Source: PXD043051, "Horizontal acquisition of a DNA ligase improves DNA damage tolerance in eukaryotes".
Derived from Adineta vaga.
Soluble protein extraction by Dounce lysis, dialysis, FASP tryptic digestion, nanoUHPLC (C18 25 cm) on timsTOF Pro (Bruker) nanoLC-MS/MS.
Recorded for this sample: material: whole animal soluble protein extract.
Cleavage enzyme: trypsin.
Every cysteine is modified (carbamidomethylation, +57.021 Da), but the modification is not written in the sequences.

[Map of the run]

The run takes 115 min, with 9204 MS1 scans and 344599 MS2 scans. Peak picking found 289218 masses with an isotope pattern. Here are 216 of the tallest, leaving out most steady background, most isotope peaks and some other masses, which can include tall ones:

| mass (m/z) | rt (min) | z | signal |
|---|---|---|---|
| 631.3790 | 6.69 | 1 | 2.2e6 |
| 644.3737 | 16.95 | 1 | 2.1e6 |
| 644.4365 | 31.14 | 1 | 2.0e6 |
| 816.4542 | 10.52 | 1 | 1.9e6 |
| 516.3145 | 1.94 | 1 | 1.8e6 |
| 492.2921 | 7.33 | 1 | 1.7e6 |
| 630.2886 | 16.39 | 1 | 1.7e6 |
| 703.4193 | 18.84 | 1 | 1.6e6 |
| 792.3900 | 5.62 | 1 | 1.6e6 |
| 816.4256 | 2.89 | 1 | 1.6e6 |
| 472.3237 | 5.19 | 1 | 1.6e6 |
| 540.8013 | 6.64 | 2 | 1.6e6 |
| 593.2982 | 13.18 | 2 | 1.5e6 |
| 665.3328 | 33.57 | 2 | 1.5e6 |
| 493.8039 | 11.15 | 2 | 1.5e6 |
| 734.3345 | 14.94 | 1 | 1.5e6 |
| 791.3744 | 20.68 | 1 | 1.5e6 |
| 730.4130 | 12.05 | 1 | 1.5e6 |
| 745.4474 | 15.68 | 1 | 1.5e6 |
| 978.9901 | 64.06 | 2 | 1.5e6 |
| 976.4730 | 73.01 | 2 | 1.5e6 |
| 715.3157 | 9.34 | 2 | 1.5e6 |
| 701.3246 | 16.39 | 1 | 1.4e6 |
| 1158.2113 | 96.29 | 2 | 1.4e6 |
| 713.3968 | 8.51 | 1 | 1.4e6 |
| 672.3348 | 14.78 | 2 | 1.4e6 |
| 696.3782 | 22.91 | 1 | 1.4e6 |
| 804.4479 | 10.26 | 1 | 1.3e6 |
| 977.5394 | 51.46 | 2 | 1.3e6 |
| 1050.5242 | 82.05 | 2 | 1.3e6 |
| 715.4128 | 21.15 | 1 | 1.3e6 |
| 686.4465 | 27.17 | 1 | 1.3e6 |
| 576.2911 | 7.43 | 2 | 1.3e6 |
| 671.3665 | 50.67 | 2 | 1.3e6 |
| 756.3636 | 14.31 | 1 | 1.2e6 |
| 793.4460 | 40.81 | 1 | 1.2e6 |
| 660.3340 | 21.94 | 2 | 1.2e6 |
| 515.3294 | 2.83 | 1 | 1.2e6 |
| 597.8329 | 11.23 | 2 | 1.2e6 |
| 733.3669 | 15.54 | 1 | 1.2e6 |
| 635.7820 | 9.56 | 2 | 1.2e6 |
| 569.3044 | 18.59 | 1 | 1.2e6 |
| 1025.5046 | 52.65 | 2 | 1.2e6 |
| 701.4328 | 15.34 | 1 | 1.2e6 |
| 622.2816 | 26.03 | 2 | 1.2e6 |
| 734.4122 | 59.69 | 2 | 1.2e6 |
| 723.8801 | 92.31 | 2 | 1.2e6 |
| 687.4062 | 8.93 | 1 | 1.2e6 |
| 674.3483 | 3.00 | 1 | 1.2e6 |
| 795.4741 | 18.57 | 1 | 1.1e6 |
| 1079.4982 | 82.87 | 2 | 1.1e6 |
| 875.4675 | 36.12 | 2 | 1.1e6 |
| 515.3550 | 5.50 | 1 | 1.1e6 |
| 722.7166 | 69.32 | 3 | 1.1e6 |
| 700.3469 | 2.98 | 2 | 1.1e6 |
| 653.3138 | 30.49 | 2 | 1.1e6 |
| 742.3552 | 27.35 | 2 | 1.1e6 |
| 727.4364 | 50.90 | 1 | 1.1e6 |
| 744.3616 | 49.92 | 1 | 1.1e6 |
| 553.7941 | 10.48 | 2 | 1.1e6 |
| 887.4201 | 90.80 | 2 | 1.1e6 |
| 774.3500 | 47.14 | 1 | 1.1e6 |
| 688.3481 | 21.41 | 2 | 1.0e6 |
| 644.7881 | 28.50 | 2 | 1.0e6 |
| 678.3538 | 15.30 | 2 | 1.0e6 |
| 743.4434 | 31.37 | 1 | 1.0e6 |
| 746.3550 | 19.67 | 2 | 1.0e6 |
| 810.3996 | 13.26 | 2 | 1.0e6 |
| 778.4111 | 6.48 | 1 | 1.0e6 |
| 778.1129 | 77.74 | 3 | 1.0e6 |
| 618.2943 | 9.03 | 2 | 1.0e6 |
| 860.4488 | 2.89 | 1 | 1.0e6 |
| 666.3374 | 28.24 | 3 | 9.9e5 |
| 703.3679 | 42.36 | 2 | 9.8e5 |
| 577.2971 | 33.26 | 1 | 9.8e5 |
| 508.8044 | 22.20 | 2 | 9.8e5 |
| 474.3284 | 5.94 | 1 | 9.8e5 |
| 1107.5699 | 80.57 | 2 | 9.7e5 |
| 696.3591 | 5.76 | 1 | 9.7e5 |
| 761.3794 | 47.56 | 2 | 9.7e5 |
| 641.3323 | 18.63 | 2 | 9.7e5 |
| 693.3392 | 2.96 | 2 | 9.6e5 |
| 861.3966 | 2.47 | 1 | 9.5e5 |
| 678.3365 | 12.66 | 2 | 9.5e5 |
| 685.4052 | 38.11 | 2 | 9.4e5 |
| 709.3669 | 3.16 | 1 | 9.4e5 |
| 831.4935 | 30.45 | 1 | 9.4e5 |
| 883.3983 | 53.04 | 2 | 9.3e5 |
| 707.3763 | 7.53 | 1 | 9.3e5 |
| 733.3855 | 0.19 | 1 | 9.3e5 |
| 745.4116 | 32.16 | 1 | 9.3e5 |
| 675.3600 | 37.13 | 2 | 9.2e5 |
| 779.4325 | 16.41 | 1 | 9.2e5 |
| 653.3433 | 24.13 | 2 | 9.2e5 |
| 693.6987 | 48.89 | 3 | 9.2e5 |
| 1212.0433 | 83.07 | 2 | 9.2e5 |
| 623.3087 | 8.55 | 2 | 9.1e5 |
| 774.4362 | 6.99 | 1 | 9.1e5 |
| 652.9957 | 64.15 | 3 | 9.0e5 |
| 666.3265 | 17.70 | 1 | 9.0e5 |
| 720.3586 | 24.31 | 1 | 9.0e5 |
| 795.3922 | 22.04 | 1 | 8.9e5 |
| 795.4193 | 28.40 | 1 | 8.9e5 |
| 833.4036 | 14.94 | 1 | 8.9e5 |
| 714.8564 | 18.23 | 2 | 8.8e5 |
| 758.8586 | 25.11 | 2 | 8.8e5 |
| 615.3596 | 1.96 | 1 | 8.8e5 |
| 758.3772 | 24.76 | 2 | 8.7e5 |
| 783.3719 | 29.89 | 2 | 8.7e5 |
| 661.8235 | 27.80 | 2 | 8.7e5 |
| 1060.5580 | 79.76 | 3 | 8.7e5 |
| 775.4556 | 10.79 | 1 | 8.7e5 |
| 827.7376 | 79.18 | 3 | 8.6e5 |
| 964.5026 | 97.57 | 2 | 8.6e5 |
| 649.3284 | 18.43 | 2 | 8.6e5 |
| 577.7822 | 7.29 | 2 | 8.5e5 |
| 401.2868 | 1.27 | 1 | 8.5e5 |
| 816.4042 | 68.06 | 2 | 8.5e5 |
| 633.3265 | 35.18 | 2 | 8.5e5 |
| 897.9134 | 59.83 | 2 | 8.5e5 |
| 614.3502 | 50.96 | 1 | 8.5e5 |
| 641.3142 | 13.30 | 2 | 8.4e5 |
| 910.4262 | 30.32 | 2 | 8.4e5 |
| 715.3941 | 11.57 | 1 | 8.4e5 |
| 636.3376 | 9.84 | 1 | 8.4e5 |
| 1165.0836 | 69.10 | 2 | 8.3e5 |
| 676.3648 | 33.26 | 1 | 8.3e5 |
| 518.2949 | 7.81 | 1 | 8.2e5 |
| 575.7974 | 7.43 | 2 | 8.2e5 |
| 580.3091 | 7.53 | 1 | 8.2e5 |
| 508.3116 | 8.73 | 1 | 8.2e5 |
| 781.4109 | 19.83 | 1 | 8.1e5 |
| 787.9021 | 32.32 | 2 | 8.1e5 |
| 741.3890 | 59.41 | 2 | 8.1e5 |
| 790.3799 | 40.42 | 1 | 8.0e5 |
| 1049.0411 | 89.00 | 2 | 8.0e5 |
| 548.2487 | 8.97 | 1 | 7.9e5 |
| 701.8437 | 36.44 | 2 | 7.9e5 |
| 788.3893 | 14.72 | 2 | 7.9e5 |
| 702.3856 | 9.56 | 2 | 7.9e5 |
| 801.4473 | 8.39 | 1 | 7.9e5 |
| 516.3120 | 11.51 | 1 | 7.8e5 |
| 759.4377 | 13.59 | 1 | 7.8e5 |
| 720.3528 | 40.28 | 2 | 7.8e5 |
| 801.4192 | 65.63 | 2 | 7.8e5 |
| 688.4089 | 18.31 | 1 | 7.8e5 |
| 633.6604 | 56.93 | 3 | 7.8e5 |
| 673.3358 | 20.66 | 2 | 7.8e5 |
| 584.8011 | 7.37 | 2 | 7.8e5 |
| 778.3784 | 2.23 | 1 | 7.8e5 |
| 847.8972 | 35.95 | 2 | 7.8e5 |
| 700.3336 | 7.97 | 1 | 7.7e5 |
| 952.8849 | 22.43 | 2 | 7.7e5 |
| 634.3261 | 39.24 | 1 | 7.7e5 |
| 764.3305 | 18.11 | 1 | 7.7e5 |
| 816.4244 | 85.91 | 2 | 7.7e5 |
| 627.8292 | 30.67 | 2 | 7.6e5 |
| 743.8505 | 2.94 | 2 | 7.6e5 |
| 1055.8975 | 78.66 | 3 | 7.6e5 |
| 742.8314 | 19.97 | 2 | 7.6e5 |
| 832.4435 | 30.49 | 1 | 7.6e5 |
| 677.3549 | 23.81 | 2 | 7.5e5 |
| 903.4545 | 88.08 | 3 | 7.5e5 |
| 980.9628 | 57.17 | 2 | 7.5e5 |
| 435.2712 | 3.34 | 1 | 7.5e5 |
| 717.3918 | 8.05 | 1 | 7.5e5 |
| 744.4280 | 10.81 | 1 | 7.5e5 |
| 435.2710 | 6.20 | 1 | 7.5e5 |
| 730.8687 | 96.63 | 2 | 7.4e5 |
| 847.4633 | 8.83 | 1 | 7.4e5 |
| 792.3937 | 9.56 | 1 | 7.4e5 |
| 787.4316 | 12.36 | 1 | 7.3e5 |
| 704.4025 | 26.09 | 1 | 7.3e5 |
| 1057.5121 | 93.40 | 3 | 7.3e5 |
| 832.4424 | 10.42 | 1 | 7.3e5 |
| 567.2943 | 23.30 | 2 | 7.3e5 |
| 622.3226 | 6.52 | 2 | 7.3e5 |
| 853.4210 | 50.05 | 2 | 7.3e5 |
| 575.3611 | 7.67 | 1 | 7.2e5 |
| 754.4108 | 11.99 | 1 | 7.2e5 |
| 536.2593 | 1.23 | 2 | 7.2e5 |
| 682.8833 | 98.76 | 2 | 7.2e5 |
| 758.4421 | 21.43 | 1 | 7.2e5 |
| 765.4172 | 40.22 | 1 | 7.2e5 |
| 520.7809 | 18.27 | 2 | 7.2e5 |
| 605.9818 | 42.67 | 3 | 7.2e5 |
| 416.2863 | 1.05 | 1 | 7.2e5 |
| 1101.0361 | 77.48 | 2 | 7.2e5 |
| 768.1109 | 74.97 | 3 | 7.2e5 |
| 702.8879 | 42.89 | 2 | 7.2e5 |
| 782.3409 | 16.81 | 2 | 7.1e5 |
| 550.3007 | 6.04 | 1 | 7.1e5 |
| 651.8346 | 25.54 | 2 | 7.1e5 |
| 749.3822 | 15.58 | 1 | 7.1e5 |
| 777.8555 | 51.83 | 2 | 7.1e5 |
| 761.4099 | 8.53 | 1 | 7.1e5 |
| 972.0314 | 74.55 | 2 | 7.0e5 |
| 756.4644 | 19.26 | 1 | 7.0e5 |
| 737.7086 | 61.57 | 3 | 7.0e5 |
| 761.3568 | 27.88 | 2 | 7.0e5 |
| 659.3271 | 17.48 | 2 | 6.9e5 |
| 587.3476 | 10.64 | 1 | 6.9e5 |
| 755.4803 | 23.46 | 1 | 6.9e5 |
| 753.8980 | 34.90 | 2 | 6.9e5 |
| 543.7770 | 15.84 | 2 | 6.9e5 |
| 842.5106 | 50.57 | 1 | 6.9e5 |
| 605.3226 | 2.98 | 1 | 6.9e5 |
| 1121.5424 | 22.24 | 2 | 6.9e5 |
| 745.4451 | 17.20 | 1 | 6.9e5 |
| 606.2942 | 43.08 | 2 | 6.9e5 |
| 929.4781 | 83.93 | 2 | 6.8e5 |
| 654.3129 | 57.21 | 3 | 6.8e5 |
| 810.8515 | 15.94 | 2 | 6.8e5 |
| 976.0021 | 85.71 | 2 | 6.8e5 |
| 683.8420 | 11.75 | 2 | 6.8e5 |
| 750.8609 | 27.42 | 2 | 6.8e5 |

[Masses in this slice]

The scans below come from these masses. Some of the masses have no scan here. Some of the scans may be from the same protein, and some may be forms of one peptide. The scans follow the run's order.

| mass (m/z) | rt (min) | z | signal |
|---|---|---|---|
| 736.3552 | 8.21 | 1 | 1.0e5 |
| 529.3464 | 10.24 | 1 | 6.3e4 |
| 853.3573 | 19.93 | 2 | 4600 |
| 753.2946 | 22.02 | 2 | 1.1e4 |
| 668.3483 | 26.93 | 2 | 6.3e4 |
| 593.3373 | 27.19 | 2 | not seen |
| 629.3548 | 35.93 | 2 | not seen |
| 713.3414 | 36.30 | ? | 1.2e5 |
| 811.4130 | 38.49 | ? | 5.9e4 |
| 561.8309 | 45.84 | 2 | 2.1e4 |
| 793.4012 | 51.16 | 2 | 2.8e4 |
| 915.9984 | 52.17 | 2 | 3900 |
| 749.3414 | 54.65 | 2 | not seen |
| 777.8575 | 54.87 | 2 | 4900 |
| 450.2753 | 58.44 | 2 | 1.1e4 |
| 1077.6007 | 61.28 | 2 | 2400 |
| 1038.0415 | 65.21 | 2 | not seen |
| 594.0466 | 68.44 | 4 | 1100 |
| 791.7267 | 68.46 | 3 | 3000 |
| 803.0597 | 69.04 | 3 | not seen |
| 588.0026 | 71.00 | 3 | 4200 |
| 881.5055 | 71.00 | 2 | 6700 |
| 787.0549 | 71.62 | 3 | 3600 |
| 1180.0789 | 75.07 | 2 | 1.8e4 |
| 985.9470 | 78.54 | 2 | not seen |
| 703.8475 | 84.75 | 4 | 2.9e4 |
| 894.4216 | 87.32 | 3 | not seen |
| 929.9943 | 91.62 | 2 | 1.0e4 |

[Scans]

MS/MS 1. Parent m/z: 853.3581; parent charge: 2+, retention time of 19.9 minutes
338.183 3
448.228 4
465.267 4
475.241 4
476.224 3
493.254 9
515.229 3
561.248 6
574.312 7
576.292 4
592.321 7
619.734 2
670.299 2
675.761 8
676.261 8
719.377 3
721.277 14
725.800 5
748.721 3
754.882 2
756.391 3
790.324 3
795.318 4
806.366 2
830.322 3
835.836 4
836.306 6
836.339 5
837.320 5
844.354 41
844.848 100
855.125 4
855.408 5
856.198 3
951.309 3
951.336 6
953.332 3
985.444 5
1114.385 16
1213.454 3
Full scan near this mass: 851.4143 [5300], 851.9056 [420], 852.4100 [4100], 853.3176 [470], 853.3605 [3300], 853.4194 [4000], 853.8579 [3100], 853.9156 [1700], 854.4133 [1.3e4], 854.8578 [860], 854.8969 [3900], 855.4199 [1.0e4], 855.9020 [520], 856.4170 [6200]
Peak assignments: b3-H2O 338.183, b4-H2O 475.241, b4-NH3 476.224, b4 493.254, internal HVYD 515.229, y4 561.248, b5-H2O 574.312, b5 592.321, y10 2+ 675.761, y10 2+ isotope 676.261, y5 721.277, y6 836.306, parent-H2O 2+ 844.354, parent-NH3 2+ 844.848, y7 951.336, b8 985.444, y8 1114.385, y9 1213.454
Peptide call: QQVHVYDDCPECR, probability 99%
From: Uncharacterized protein (EDS130_LOCUS29564, A0A813WES8, Adineta ricciae)

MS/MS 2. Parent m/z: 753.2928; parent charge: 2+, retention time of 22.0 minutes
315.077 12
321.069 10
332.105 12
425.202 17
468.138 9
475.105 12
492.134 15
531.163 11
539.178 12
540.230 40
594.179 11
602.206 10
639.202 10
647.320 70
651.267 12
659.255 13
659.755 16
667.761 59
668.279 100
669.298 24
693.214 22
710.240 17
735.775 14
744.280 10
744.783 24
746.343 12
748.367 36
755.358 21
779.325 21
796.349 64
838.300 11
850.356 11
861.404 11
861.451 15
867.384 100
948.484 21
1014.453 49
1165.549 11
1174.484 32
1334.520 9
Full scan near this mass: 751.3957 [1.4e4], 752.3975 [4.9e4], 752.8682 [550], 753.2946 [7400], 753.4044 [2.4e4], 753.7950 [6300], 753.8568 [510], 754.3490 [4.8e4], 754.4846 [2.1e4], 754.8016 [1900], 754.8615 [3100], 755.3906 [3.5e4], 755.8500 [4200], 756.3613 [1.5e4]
Peak assignments: b3-NH3 315.077, internal CC 321.069, b3 332.105, y3 425.202, internal CCF 468.138, b4-NH3 475.105, b4 492.134, internal CCFA 539.178, y4 540.230, b5 639.202, y5-NH3 651.267, y10-NH3 2+ 659.255, y10-NH3 2+ isotope 659.755, y10 2+ 667.761, b6-NH3 693.214, b6 710.240, parent-NH3 2+ 744.783, y6-NH3 779.325, y6 796.349, b7 838.300, y7-NH3 850.356, y7 867.384, y8 1014.453, y9 1174.484, y10 1334.520
Peptide call: GNCCFAQQDYDK, probability 99%
From: a variant or close relative of Intraflagellar transport protein 88-like protein (XAT740_LOCUS14987, A0A814JCE2, Adineta ricciae)

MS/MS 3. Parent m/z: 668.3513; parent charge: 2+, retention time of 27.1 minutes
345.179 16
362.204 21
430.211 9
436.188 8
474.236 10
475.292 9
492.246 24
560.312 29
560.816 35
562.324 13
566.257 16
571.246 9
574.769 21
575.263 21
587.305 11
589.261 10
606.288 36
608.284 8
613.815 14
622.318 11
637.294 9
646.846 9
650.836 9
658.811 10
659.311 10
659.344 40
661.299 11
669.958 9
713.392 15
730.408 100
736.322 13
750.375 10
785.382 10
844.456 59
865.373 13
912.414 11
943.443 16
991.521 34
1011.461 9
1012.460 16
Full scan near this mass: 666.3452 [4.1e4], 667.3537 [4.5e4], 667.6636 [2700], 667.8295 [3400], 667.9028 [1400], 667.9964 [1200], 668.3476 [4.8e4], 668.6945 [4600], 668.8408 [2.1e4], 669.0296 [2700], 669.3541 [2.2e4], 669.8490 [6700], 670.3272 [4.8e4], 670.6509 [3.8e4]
Peak assignments: b3 345.179, y3 362.204, internal FNPA 430.211, b4-H2O 474.236, y4 475.292, b4 492.246, y10 2+ 560.312, y10 2+ isotope 560.816, y5 562.324, b5-NH3 589.261, b5 606.288, parent-H2O 2+ 659.344, y7-NH3 713.392, y7 730.408, y8 844.456, y9 991.521
Peptide call: TDKFNPASLTNK, probability 99%
From: Intraflagellar transport protein 88-like protein (XAT740_LOCUS14987, A0A814JCE2, Adineta ricciae)

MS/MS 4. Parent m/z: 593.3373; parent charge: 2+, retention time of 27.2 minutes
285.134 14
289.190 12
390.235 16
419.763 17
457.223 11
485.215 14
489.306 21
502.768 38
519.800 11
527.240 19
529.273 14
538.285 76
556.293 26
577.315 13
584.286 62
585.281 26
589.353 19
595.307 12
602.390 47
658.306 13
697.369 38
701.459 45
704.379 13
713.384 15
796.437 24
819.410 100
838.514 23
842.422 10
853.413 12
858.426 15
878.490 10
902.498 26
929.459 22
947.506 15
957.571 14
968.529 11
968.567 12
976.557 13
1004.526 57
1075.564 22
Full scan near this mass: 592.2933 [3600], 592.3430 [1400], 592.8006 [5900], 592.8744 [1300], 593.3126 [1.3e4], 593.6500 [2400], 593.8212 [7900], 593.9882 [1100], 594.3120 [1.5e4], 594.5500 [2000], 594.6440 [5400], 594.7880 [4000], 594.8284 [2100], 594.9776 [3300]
Peak assignments: y3 289.190, y4 390.235, y8 2+ 419.763, a4 457.223, b4 485.215, y5 489.306, y10 2+ 519.800, a5 556.293, b5 584.286, y6 602.390, b6 697.369, y7 701.459, b7 796.437, y8 838.514, b9 968.529
Peptide call: FAEHVIVTAAK, probability 99%
From: Intraflagellar transport protein 88-like protein (XAT740_LOCUS14987, A0A814JCE2, Adineta ricciae)

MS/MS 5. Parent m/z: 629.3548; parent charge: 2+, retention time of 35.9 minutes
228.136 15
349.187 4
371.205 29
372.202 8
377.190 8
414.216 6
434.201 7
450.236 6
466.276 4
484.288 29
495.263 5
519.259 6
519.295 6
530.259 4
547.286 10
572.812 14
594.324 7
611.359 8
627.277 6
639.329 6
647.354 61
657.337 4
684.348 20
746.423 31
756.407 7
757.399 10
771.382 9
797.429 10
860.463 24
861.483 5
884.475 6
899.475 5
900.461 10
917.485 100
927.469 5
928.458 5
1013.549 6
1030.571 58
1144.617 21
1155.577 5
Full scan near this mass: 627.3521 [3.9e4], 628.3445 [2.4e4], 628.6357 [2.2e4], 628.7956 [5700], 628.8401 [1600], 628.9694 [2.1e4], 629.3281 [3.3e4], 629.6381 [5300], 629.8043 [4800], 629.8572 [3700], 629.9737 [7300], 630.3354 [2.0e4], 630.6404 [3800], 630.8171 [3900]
Peak assignments: b2 228.136, y3 371.205, internal YLH 414.216, y4-H2O 466.276, y4 484.288, b5-NH3 495.263, y10 2+ 572.812, b6-NH3 594.324, b6 611.359, y5 647.354, y6 746.423, b7-H2O 756.407, y7 860.463, y8-H2O 899.475, y8-NH3 900.461, y8 917.485, y9-NH3 1013.549, y9 1030.571, y10 1144.617
Peptide call: INIGNVYLHSK, probability 99%
From: Intraflagellar transport protein 88-like protein (XAT740_LOCUS14987, A0A814JCE2, Adineta ricciae)

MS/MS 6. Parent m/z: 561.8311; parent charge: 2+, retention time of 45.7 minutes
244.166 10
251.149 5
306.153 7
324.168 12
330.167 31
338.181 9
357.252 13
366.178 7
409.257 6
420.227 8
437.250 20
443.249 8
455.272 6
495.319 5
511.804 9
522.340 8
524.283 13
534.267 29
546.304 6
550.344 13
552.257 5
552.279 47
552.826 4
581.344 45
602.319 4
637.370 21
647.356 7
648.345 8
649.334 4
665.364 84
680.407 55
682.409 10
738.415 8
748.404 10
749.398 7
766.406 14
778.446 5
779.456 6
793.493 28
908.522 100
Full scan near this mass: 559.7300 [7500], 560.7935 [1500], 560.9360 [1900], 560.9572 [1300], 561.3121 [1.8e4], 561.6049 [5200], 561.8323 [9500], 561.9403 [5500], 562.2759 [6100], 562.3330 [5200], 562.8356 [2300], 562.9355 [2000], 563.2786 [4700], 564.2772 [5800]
Peak assignments: y2 244.166, internal HL 251.149, internal VSH 324.168, b3 330.167, internal SHL 338.181, y3 357.252, internal LVSH 437.250, b4 443.249, parent-H2O 2+ 552.826, y5 581.344, y6 680.407, a7 738.415, b7-H2O 748.404, b7 766.406, y7 793.493, y8 908.522
Peptide call: TLDLVSHLPK, probability 99%
From: STAS domain-containing protein (KXQ929_LOCUS2126, A0A818JSF3, Adineta steineri)

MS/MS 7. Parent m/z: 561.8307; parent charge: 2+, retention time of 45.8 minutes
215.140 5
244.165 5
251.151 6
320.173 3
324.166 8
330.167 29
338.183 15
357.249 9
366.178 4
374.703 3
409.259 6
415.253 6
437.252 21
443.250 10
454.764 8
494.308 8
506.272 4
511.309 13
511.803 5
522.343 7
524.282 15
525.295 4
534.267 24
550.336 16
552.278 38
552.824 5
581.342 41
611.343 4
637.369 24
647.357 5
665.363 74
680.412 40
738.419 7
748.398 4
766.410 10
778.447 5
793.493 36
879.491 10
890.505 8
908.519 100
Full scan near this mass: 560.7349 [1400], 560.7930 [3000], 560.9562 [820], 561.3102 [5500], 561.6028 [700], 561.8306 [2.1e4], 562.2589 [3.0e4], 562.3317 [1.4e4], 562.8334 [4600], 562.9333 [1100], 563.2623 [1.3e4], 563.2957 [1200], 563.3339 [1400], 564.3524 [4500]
Same precursor as scan 6 and at about the same time. Recurring here: scan 6's b4, b7, y2, y3, y5, y6, y7 and y8.
Peak assignments: b2 215.140, y2 244.165, internal HL 251.151, internal SHL-H2O 320.173, internal VSH 324.166, b3 330.167, internal SHL 338.183, y3 357.249, b7-H2O 2+ 374.703, a4 415.253, internal LVSH 437.252, b4 443.250, y8 2+ 454.764, y4 494.308, y9 2+ 511.309, parent-H2O 2+ 552.824, y5 581.342, b6-H2O 611.343, y6 680.412, a7 738.419, b7-H2O 748.398, b7 766.410, y7 793.493, b8 879.491, y8-H2O 890.505, y8 908.519
Peptide call: TLDLVSHLPK, probability 99%
From: STAS domain-containing protein (KXQ929_LOCUS2126, A0A818JSF3, Adineta steineri)

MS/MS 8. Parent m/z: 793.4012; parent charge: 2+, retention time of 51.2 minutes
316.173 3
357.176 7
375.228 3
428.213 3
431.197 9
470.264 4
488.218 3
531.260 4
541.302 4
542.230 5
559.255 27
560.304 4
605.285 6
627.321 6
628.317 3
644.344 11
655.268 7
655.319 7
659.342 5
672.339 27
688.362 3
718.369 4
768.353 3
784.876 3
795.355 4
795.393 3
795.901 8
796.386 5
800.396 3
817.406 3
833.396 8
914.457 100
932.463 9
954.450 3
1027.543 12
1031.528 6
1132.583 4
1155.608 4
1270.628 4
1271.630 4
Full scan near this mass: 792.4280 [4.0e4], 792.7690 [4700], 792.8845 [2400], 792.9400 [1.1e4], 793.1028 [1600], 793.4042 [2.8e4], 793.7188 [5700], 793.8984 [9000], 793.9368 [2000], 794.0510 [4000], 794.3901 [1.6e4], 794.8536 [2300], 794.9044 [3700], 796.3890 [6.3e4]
Peak assignments: b3 316.173, internal LDQ 357.176, y3 375.228, internal ALDQ 428.213, b4 431.197, internal LDQI 470.264, a5 531.260, b5-NH3 542.230, b5 559.255, y5 560.304, a6 644.344, internal PEQNAD 655.268, b6-NH3 655.319, b6 672.339, y6 688.362, y7 817.406, y8 914.457, y9 1027.543, y10 1155.608, y11 1270.628, y11 isotope 1271.630
Peptide call: MALDQIPEQNADLK, probability 99%
From: Intraflagellar transport protein 88-like protein (XAT740_LOCUS14987, A0A814JCE2, Adineta ricciae)

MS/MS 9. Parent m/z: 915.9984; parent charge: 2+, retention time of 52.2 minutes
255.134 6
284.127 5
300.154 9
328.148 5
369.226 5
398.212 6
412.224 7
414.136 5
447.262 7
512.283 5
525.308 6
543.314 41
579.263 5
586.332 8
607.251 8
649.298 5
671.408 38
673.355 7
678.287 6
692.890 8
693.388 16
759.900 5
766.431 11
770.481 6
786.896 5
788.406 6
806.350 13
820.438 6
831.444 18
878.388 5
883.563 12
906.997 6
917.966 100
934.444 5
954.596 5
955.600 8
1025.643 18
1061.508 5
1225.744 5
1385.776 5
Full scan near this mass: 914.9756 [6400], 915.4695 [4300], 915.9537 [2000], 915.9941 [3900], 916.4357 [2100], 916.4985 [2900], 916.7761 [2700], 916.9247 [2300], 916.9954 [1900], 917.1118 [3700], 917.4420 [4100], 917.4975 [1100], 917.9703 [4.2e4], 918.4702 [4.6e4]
Peak assignments: b3 300.154, y5-H2O 525.308, y5 543.314, a5 579.263, b5 607.251, y6 671.408, b6 678.287, y13 2+ 692.890, y14 2+ 766.431, y7 770.481, b7 806.350, y8 883.563, parent-H2O 2+ 906.997, y9 954.596, y10 1025.643, b10 1061.508
Peptide call: AVEFCAQAALVKPGEIK, probability 99%
From: Intraflagellar transport protein 88-like protein (XAT740_LOCUS14987, A0A814JCE2, Adineta ricciae)

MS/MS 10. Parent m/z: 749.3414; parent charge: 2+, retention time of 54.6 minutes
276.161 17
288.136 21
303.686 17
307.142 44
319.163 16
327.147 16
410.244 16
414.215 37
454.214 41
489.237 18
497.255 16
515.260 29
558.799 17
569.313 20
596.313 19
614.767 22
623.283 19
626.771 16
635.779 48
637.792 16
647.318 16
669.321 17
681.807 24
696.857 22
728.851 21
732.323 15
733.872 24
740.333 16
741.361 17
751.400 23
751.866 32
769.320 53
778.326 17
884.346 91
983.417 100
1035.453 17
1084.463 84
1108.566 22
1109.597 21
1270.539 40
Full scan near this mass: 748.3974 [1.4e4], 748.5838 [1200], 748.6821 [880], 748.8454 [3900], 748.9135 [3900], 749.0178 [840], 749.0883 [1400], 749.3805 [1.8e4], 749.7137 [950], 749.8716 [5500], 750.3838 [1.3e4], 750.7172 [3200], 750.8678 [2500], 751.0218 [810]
Peak assignments: internal WT 288.136, y2 307.142, b4 414.215, y3 454.214, b5-H2O 497.255, b5 515.260, b6-H2O 596.313, y10-H2O 2+ 626.771, y10 2+ 635.779, parent-H2O 2+ 740.333, y6 769.320, y7 884.346, y8 983.417, y9 1084.463, y10 1270.539
Peptide call: GAVWTVDEGEFCK, probability 99%
From: Fork-head domain-containing protein (XAT740_LOCUS47683, A0A816AY35, Adineta ricciae)

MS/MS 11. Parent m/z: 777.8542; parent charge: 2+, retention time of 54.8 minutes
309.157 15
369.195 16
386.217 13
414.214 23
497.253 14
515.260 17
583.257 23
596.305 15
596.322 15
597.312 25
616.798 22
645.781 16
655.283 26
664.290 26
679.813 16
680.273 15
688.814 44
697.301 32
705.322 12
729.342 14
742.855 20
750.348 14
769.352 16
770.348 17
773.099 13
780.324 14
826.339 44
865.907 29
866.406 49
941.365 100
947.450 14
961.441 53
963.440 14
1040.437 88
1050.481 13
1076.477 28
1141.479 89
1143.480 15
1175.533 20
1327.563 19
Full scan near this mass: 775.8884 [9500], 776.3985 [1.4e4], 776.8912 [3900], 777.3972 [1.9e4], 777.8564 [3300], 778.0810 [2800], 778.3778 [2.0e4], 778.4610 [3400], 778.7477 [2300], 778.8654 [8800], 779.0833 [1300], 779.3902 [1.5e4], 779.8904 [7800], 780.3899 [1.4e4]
Peak assignments: a4 386.217, b4 414.214, b5-H2O 497.253, b5 515.260, y4 583.257, b6-H2O 596.322, y10-H2O 2+ 655.283, y10 2+ 664.290, y5-NH3 680.273, y5 697.301, y6 826.339, y7 941.365, y8 1040.437, y9 1141.479, y10 1327.563
Peptide call: GAVWTVDENEFCK, probability 99%
From: a variant or close relative of Fork-head domain-containing protein (XAT740_LOCUS47683, A0A816AY35, Adineta ricciae)

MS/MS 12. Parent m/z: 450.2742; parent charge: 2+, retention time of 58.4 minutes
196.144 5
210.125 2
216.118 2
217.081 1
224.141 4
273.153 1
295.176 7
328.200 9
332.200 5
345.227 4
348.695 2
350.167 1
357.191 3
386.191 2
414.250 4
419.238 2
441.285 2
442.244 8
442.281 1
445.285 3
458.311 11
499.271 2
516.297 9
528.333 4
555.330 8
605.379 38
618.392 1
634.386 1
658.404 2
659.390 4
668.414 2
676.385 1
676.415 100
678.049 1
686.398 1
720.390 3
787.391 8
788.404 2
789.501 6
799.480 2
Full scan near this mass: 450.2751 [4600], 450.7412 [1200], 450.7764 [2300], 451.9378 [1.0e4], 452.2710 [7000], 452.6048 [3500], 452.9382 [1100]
Peak assignments: y3-NH3 328.200, y3 345.227, a4 414.250, y4-NH3 441.285, b4 442.244, y4 458.311, b5 555.330, b6 668.414
Peptide call: RTPSILGR, probability 50%
From: STAS domain-containing protein (KXQ929_LOCUS2126, A0A818JSF3, Adineta steineri), if the peptide is right

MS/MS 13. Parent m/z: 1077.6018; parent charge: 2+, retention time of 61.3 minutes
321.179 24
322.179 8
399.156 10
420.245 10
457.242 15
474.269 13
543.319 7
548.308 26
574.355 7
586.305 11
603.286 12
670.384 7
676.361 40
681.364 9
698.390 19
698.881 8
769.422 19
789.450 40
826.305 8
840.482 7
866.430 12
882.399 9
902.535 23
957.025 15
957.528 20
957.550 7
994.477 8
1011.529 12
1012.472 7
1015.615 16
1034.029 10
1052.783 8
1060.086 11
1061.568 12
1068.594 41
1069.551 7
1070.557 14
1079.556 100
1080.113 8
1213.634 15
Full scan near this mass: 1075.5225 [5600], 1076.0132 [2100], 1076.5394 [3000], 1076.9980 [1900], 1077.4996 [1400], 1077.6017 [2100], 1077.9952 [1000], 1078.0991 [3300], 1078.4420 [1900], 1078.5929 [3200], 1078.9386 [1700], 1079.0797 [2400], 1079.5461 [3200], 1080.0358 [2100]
Peak assignments: y3 321.179, y4 420.245, b4 457.242, y5 548.308, y6 676.361, b6-NH3 681.364, b6 698.390, b7 769.422, y7 789.450, y15-H2O 2+ 840.482, b8-NH3 866.430, y8 902.535, y17 2+ 957.025, y17 2+ isotope 957.528, b9-NH3 994.477, b9 1011.529, y9 1015.615, parent-H2O 2+ 1068.594
Peptide call: QIQSQLANQQLLLQQVSSK, probability 99%
From: Fork-head domain-containing protein (XAT740_LOCUS47683, A0A816AY35, Adineta ricciae)

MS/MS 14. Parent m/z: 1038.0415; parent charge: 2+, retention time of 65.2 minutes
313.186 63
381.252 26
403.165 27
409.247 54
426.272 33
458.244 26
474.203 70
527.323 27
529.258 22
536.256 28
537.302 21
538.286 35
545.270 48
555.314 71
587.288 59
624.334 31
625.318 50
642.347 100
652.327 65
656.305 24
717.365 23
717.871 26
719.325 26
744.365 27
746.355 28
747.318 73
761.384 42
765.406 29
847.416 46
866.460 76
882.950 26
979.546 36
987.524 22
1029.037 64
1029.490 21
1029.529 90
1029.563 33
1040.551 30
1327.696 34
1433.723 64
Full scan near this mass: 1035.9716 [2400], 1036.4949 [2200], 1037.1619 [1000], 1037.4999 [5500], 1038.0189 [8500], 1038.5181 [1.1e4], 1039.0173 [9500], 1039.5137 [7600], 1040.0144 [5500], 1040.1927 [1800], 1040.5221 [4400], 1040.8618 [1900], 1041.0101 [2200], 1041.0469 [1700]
Peak assignments: b3 313.186, y3 409.247, b4 426.272, b5-H2O 537.302, y4 538.286, b5 555.314, b6-H2O 624.334, b6-NH3 625.318, b6 642.347, y5 652.327, y12 2+ 717.365, y12 2+ isotope 717.871, y6 765.406, y7 866.460, y8 979.546, parent-H2O 2+ 1029.037, parent-NH3 2+ 1029.529, y12 1433.723
Peptide call: QAIIESPDNQLTLNEVYK, probability 99%
From: Fork-head domain-containing protein (XAT740_LOCUS47683, A0A816AY35, Adineta ricciae)

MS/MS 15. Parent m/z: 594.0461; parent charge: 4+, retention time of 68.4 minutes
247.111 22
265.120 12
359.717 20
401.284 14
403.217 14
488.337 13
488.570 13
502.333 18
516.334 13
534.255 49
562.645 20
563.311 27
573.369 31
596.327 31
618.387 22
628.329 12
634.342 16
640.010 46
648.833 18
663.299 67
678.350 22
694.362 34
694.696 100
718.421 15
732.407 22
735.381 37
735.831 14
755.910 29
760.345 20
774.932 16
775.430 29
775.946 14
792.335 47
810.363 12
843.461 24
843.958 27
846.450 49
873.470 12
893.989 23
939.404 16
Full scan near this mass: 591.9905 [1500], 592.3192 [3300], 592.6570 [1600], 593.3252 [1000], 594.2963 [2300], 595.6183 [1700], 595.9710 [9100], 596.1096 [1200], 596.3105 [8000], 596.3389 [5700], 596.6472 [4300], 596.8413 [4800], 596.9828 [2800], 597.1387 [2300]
Peak assignments: a2 265.120, y6-H2O 2+ 359.717, y3 401.284, y4 502.333, y14 3+ 562.645, y5 573.369, y15 3+ 596.327, y16 3+ 640.010, y17 3+ 694.362, y6-H2O 718.421, b12-NH3 2+ 760.345, y13 2+ 774.932, y13 2+ isotope 775.430, b13-H2O 2+ 810.363, y14 2+ 843.461, y14 2+ isotope 843.958, y15 2+ 893.989
Peptide call: EYYMTHDVRPPFTYATLIR, probability 90%
From: Fork-head domain-containing protein (XAT740_LOCUS47683, A0A816AY35, Adineta ricciae)

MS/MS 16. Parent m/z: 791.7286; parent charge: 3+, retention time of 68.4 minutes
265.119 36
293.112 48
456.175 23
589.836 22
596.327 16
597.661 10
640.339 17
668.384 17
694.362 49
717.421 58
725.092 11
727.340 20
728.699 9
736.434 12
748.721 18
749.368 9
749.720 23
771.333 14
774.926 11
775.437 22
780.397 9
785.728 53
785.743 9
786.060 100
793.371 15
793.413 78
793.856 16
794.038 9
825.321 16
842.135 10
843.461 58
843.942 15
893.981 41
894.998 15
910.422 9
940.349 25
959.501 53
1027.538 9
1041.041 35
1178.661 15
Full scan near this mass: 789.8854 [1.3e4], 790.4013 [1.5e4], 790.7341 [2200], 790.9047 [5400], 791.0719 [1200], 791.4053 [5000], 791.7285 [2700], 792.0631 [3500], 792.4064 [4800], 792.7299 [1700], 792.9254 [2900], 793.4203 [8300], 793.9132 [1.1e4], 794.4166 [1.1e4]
The same neutral mass as scan 15, in a different charge state and at about the same time. Recurring here: that scan's y13 2+, y14 2+, y15 2+ and y17 3+.
Peak assignments: a2 265.119, b2 293.112, b3 456.175, y10 2+ 589.836, y17 3+ 694.362, y12 2+ 717.421, y6 736.434, y13 2+ 774.926, parent-H2O 3+ 785.728, parent-NH3 3+ 786.060, b6 825.321, y14 2+ 843.461, y15 2+ 893.981, b7 940.349, y16 2+ 959.501, y17 2+ 1041.041, y10 1178.661
Peptide call: EYYMTHDVRPPFTYATLIR, probability 90%
From: Fork-head domain-containing protein (XAT740_LOCUS47683, A0A816AY35, Adineta ricciae)

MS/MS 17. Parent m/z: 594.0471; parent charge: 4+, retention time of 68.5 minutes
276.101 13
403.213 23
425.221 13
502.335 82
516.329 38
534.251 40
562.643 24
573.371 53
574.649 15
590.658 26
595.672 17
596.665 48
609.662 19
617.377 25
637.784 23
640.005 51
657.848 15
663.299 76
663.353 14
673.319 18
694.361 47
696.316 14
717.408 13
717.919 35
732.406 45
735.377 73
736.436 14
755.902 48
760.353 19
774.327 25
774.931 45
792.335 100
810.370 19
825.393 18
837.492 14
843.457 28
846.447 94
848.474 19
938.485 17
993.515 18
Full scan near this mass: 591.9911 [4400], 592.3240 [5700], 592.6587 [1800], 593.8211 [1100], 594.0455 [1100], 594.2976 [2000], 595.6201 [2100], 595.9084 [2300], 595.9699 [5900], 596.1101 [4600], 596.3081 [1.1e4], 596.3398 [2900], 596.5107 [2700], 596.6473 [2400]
The same precursor as scan 15 and at about the same time. Shared peaks include scan 15's y4, y5, y13 2+, y14 2+, y14 3+, y16 3+ and y17 3+.
Peak assignments: y4 502.335, y14 3+ 562.643, y5 573.371, b10-H2O 2+ 637.784, y16 3+ 640.005, y17 3+ 694.361, y6 736.436, y13 2+ 774.931, b13-H2O 2+ 810.370, y14 2+ 843.457
Peptide call: EYYMTHDVRPPFTYATLIR, probability 99%
From: Fork-head domain-containing protein (XAT740_LOCUS47683, A0A816AY35, Adineta ricciae)

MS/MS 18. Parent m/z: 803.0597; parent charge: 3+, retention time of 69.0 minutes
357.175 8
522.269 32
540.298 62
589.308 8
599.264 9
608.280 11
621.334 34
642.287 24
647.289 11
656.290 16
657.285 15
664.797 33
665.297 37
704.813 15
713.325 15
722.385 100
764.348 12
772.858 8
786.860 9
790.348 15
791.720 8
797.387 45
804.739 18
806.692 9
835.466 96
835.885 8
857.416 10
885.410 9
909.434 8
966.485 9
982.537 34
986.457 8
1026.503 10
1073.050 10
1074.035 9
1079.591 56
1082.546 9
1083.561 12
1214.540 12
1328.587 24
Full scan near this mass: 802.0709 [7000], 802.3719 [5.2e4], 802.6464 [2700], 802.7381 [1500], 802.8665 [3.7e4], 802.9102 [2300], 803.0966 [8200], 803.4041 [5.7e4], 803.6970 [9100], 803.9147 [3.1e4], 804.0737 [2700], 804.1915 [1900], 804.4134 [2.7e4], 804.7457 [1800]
Peak assignments: b3 357.175, b10-NH3 2+ 599.264, b11-NH3 2+ 656.290, b11 2+ 664.797, b11 2+ isotope 665.297, b12-NH3 2+ 704.813, b12 2+ 713.325, b13 2+ 786.860, b7 857.416, b15-NH3 2+ 885.410, b8 986.457, b10 1214.540, b11 1328.587
Peptide call: NEISLHYENNNPFLTVNNM[+15.9949]K, probability 90%
From: STAS domain-containing protein (KXQ929_LOCUS2126, A0A818JSF3, Adineta steineri)

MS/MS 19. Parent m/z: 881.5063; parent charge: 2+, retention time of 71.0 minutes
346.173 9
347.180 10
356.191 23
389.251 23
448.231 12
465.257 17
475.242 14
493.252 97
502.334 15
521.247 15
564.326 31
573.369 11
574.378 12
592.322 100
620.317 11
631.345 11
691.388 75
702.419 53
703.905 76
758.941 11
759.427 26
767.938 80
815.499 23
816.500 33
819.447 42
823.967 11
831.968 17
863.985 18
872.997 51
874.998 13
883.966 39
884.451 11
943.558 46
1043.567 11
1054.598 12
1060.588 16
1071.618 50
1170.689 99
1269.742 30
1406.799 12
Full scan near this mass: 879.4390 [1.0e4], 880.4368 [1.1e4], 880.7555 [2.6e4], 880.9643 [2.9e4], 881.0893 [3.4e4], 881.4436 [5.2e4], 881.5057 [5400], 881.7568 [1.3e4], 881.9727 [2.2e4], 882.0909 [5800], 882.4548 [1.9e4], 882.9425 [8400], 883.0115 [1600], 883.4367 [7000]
Peak assignments: b3 356.191, y3 389.251, b8-H2O 2+ 465.257, b4-H2O 475.242, b4 493.252, y4 502.334, a5 564.326, y5 573.369, b5 592.322, b6 691.388, y6 702.419, y12 2+ 703.905, y13-H2O 2+ 758.941, y13-NH3 2+ 759.427, y13 2+ 767.938, y7 815.499, b7 819.447, y14 2+ 831.968, parent-NH3 2+ 872.997, y8 943.558, b9-NH3 1043.567, y9-NH3 1054.598, b9 1060.588, y9 1071.618, y10 1170.689, y11 1269.742, y12 1406.799
Peptide call: VQQHVVQQLEALLTR, probability 99%
From: Fork-head domain-containing protein (XAT740_LOCUS47683, A0A816AY35, Adineta ricciae)

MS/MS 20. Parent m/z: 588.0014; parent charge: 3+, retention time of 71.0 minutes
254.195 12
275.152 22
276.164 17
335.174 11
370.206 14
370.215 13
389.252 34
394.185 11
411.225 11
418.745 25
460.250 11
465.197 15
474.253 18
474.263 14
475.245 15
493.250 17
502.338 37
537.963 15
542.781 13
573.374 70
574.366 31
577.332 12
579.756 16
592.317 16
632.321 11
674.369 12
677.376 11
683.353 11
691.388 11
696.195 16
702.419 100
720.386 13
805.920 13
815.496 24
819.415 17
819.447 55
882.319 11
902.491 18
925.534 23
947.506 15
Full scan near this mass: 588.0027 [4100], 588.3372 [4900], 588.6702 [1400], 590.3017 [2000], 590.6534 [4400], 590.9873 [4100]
The same neutral mass as scan 19, in a different charge state and at about the same time. The peaks in common include scan 19's b5, b6, b7, y3, y4, y5, y6 and y7.
Peak assignments: y2 276.164, internal QQL 370.206, y3 389.252, internal QQH 394.185, b8 2+ 474.253, b4-H2O 475.245, b4 493.250, y4 502.338, y5 573.374, y10-NH3 2+ 577.332, b5 592.317, b6-NH3 674.369, b6 691.388, y6 702.419, y7 815.496, b7 819.447, y8-H2O 925.534, b8 947.506
Peptide call: VQQHVVQQLEALLTR, probability 99%
From: Fork-head domain-containing protein (XAT740_LOCUS47683, A0A816AY35, Adineta ricciae)

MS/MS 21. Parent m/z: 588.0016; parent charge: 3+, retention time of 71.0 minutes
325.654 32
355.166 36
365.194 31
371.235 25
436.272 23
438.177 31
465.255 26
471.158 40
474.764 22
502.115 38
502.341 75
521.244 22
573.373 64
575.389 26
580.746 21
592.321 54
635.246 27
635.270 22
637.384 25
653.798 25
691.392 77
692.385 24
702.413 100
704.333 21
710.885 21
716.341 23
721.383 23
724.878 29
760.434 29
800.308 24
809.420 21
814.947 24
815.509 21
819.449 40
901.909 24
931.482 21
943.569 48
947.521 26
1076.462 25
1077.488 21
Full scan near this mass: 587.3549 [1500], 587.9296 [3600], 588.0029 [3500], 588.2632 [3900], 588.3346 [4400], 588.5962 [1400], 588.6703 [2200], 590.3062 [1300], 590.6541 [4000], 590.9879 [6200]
Same precursor as scan 20 and at about the same time. Shared peaks include scan 20's b5, b6, b7, b8, y4, y5, y6 and y7.
Peak assignments: internal QHV 365.194, y3-H2O 371.235, b8-H2O 2+ 465.255, y4 502.341, y5 573.373, b5 592.321, b6 691.392, y6 702.413, y7 815.509, b7 819.449, y8 943.569, b8 947.521
Peptide call: VQQHVVQQLEALLTR, probability 99%
From: Fork-head domain-containing protein (XAT740_LOCUS47683, A0A816AY35, Adineta ricciae)

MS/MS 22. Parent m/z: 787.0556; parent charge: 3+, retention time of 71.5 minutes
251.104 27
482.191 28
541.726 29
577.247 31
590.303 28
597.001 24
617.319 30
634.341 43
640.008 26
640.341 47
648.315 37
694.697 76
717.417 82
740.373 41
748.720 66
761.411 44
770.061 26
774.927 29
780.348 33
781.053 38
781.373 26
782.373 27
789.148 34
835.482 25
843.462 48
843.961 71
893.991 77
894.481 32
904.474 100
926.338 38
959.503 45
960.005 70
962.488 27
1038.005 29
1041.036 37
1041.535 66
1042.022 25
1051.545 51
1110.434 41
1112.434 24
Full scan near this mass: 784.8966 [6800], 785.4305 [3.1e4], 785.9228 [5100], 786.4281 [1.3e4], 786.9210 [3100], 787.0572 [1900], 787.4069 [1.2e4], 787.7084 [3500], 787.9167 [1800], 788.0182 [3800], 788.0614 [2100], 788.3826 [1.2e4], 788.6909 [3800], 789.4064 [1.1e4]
Peak assignments: a2 251.104, y16 3+ 640.008, y16 3+ isotope 640.341, y12 2+ 717.417, y18 3+ 748.720, y13 2+ 774.927, parent-H2O 3+ 781.053, parent-NH3 3+ 781.373, y14 2+ 843.462, y14 2+ isotope 843.961, y15 2+ 893.991, b7 926.338, y16 2+ 959.503, y16 2+ isotope 960.005, y17 2+ 1041.036, y17 2+ isotope 1041.535
Peptide call: DYYMTHDVRPPFTYATLIR, probability 90%
From: a variant or close relative of Fork-head domain-containing protein (XAT740_LOCUS47683, A0A816AY35, Adineta ricciae)

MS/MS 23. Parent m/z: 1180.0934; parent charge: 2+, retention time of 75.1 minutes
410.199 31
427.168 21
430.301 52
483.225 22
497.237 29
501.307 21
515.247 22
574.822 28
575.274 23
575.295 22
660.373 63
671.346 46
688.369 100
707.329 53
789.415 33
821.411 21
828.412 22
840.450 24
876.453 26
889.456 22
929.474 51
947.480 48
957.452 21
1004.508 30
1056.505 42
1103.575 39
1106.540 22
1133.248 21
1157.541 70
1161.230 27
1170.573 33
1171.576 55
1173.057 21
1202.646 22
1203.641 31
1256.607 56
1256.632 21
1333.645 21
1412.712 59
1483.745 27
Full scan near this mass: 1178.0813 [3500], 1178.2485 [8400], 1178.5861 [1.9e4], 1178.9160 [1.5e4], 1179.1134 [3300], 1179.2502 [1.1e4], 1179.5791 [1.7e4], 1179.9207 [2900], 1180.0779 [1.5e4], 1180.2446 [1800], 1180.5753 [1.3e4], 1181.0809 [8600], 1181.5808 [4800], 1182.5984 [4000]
Peak assignments: b4-H2O 410.199, b5 575.274, a6 660.373, b6-NH3 671.346, b6 688.369, b7 789.415, b8 876.453, b9-H2O 929.474, b9 947.480, b10 1004.508, y9 1056.505, b11 1103.575, y10 1157.541, parent-NH3 2+ 1171.576, b12 1202.646, b12 isotope 1203.641, y11 1256.607, y13 1412.712, y14 1483.745
Peptide call: LENAFLTSAGVVTTTNSLDSYR, probability 90%
From: Fork-head domain-containing protein (XAT740_LOCUS47683, A0A816AY35, Adineta ricciae)

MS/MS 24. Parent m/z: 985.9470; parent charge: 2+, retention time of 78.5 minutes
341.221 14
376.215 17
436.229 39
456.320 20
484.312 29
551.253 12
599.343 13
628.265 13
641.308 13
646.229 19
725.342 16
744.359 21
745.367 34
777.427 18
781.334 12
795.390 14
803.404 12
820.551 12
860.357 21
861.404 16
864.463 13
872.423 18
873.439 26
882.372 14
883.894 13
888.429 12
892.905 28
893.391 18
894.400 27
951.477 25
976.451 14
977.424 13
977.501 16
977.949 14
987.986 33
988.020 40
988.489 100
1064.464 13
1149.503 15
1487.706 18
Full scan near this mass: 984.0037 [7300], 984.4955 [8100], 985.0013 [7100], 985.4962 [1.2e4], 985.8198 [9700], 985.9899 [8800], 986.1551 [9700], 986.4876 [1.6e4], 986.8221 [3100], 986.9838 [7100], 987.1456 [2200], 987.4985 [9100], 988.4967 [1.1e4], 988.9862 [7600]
Peak assignments: y3 436.229, y4 551.253, b5 646.229, y6 777.427, b7 860.357, y7 864.463, y15-H2O 2+ 883.894, y15 2+ 892.905, y8 951.477, parent-NH3 2+ 977.424
Peptide call: WPSCDTLCSSLIDFNR, probability 99%
From: a variant or close relative of Fork-head domain-containing protein (XAT740_LOCUS47683, A0A816AY35, Adineta ricciae)

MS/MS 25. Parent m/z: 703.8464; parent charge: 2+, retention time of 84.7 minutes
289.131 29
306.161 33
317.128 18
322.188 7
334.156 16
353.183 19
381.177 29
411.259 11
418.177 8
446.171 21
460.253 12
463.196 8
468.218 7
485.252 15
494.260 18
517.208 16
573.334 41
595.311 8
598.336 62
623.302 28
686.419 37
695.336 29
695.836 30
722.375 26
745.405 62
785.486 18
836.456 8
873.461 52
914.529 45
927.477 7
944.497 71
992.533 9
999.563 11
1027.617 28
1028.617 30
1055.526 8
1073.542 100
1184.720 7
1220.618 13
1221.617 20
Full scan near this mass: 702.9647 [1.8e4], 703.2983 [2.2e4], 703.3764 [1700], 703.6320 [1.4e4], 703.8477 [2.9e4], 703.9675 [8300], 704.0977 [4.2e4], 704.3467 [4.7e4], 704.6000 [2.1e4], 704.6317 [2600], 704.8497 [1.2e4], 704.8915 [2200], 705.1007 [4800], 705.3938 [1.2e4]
Peak assignments: a2 306.161, y2 322.188, b2 334.156, internal AQFL 460.253, b3 463.196, y3-NH3 468.218, y3 485.252, y4 598.336, parent-NH3 2+ 695.336, parent-NH3 2+ isotope 695.836, y5 745.405, y6 873.461, y7-NH3 927.477, y7 944.497, y8-H2O 1055.526, y8 1073.542, y9 1220.618, y9 isotope 1221.617
Peptide call: WFEAQFLYFR, probability 99%
From: Fork-head domain-containing protein (XAT740_LOCUS47683, A0A816AY35, Adineta ricciae)

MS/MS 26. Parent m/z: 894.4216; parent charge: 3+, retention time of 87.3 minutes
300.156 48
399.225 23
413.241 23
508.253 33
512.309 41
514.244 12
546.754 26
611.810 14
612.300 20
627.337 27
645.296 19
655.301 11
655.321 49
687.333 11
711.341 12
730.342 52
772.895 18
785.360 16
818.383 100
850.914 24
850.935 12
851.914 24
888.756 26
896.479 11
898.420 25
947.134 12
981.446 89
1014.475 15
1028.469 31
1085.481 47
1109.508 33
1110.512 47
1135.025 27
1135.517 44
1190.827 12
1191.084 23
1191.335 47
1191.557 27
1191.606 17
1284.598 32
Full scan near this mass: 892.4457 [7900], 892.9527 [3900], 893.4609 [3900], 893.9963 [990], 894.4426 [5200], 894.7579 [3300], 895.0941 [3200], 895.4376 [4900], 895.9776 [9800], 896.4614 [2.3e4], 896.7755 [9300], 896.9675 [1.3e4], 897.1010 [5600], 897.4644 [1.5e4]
Peak assignments: b3 300.156, b4 399.225, y4 508.253, y5 655.321, b14 2+ 730.342, y6 818.383, b16 2+ 850.914, parent-NH3 3+ 888.756, y7 981.446, y8 1109.508, y20 2+ 1191.557, y22 2+ 1284.598
Peptide call: IGEVVDMQGDKSEALQYYFDAFR, probability 90%
From: Intraflagellar transport protein 88-like protein (XAT740_LOCUS14987, A0A814JCE2, Adineta ricciae)

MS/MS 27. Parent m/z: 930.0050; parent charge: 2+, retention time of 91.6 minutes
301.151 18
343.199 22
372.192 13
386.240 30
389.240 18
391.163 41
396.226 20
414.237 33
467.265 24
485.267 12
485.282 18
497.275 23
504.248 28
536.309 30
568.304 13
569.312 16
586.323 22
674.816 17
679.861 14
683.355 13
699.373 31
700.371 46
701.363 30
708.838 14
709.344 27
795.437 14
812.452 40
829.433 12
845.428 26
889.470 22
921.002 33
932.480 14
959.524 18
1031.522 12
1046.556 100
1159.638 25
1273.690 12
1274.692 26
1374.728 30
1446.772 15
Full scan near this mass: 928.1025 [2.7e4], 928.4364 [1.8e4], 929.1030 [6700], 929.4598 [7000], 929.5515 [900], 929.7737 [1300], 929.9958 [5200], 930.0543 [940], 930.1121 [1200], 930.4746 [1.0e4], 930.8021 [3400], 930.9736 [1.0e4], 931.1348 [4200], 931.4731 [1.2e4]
Peak assignments: internal ASAA 301.151, b4 343.199, a5 386.240, y3 389.240, b5-H2O 396.226, b5 414.237, b6-H2O 467.265, b6 485.267, y4 536.309, b7-H2O 568.304, b7 586.323, y5 699.373, b8 700.371, b9-H2O 795.437, y6 812.452, y15-NH3 2+ 829.433, parent-H2O 2+ 921.002, y7 959.524, y8 1046.556, y9 1159.638, y10 1273.690, y11 1374.728
Peptide call: LASAAATNLSFLYFLEK, probability 99%
From: Intraflagellar transport protein 88-like protein (XAT740_LOCUS14987, A0A814JCE2, Adineta ricciae)

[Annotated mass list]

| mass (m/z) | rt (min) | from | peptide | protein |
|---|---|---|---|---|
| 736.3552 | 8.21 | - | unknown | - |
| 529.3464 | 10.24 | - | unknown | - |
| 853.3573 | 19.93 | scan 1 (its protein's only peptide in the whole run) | QQVHVYDDCPECR | Uncharacterized protein (A0A813WES8) (rests on one peptide) |
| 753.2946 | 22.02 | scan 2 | GNCCFAQQDYDK | a variant or close relative of Intraflagellar transport protein 88-like protein (A0A814JCE2) |
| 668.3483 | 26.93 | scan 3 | TDKFNPASLTNK | Intraflagellar transport protein 88-like protein (A0A814JCE2) |
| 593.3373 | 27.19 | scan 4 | FAEHVIVTAAK | Intraflagellar transport protein 88-like protein (A0A814JCE2) |
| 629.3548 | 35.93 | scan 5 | INIGNVYLHSK | Intraflagellar transport protein 88-like protein (A0A814JCE2) |
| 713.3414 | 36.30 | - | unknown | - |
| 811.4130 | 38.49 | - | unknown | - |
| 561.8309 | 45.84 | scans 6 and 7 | TLDLVSHLPK | STAS domain-containing protein (A0A818JSF3) |
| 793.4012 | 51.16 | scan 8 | MALDQIPEQNADLK | Intraflagellar transport protein 88-like protein (A0A814JCE2) |
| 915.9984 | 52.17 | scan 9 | AVEFCAQAALVKPGEIK | Intraflagellar transport protein 88-like protein (A0A814JCE2) |
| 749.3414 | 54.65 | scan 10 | GAVWTVDEGEFCK | Fork-head domain-containing protein (A0A816AY35) |
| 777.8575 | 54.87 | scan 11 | GAVWTVDENEFCK | a variant or close relative of Fork-head domain-containing protein (A0A816AY35) |
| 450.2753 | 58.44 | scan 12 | RTPSILGR (uncertain) | STAS domain-containing protein (A0A818JSF3), if the peptide is right |
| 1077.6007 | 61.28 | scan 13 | QIQSQLANQQLLLQQVSSK | Fork-head domain-containing protein (A0A816AY35) |
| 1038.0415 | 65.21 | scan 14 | QAIIESPDNQLTLNEVYK | Fork-head domain-containing protein (A0A816AY35) |
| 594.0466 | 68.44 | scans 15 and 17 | EYYMTHDVRPPFTYATLIR | Fork-head domain-containing protein (A0A816AY35) |
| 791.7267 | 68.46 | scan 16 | EYYMTHDVRPPFTYATLIR | Fork-head domain-containing protein (A0A816AY35) |
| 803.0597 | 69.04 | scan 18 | NEISLHYENNNPFLTVNNM[+15.9949]K | STAS domain-containing protein (A0A818JSF3) |
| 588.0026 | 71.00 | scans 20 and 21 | VQQHVVQQLEALLTR | Fork-head domain-containing protein (A0A816AY35) |
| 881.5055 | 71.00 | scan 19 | VQQHVVQQLEALLTR | Fork-head domain-containing protein (A0A816AY35) |
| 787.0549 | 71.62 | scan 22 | DYYMTHDVRPPFTYATLIR | a variant or close relative of Fork-head domain-containing protein (A0A816AY35) |
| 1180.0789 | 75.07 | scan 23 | LENAFLTSAGVVTTTNSLDSYR | Fork-head domain-containing protein (A0A816AY35) |
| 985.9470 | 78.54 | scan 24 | WPSCDTLCSSLIDFNR | a variant or close relative of Fork-head domain-containing protein (A0A816AY35) |
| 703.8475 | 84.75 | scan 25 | WFEAQFLYFR | Fork-head domain-containing protein (A0A816AY35) |
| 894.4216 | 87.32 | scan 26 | IGEVVDMQGDKSEALQYYFDAFR | Intraflagellar transport protein 88-like protein (A0A814JCE2) |
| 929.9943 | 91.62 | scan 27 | LASAAATNLSFLYFLEK | Intraflagellar transport protein 88-like protein (A0A814JCE2) |

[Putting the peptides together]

- Scans 2, 3, 4, 5, 8, 9, 26 and 27: 8 peptides of Intraflagellar transport protein 88-like protein (XAT740_LOCUS14987, A0A814JCE2, Adineta ricciae) or of its close relatives.
- Scans 6, 7 and 18: 2 peptides of STAS domain-containing protein (KXQ929_LOCUS2126, A0A818JSF3, Adineta steineri). These scans cover residues 743-752 and 915-934 of its 1312 residues. Scan 12 may belong here too.
- Scans 10, 11, 13, 14, 15, 16, 17, 19, 20, 21, 22, 23, 24 and 25: 10 peptides of Fork-head domain-containing protein (XAT740_LOCUS47683, A0A816AY35, Adineta ricciae) or of its close relatives.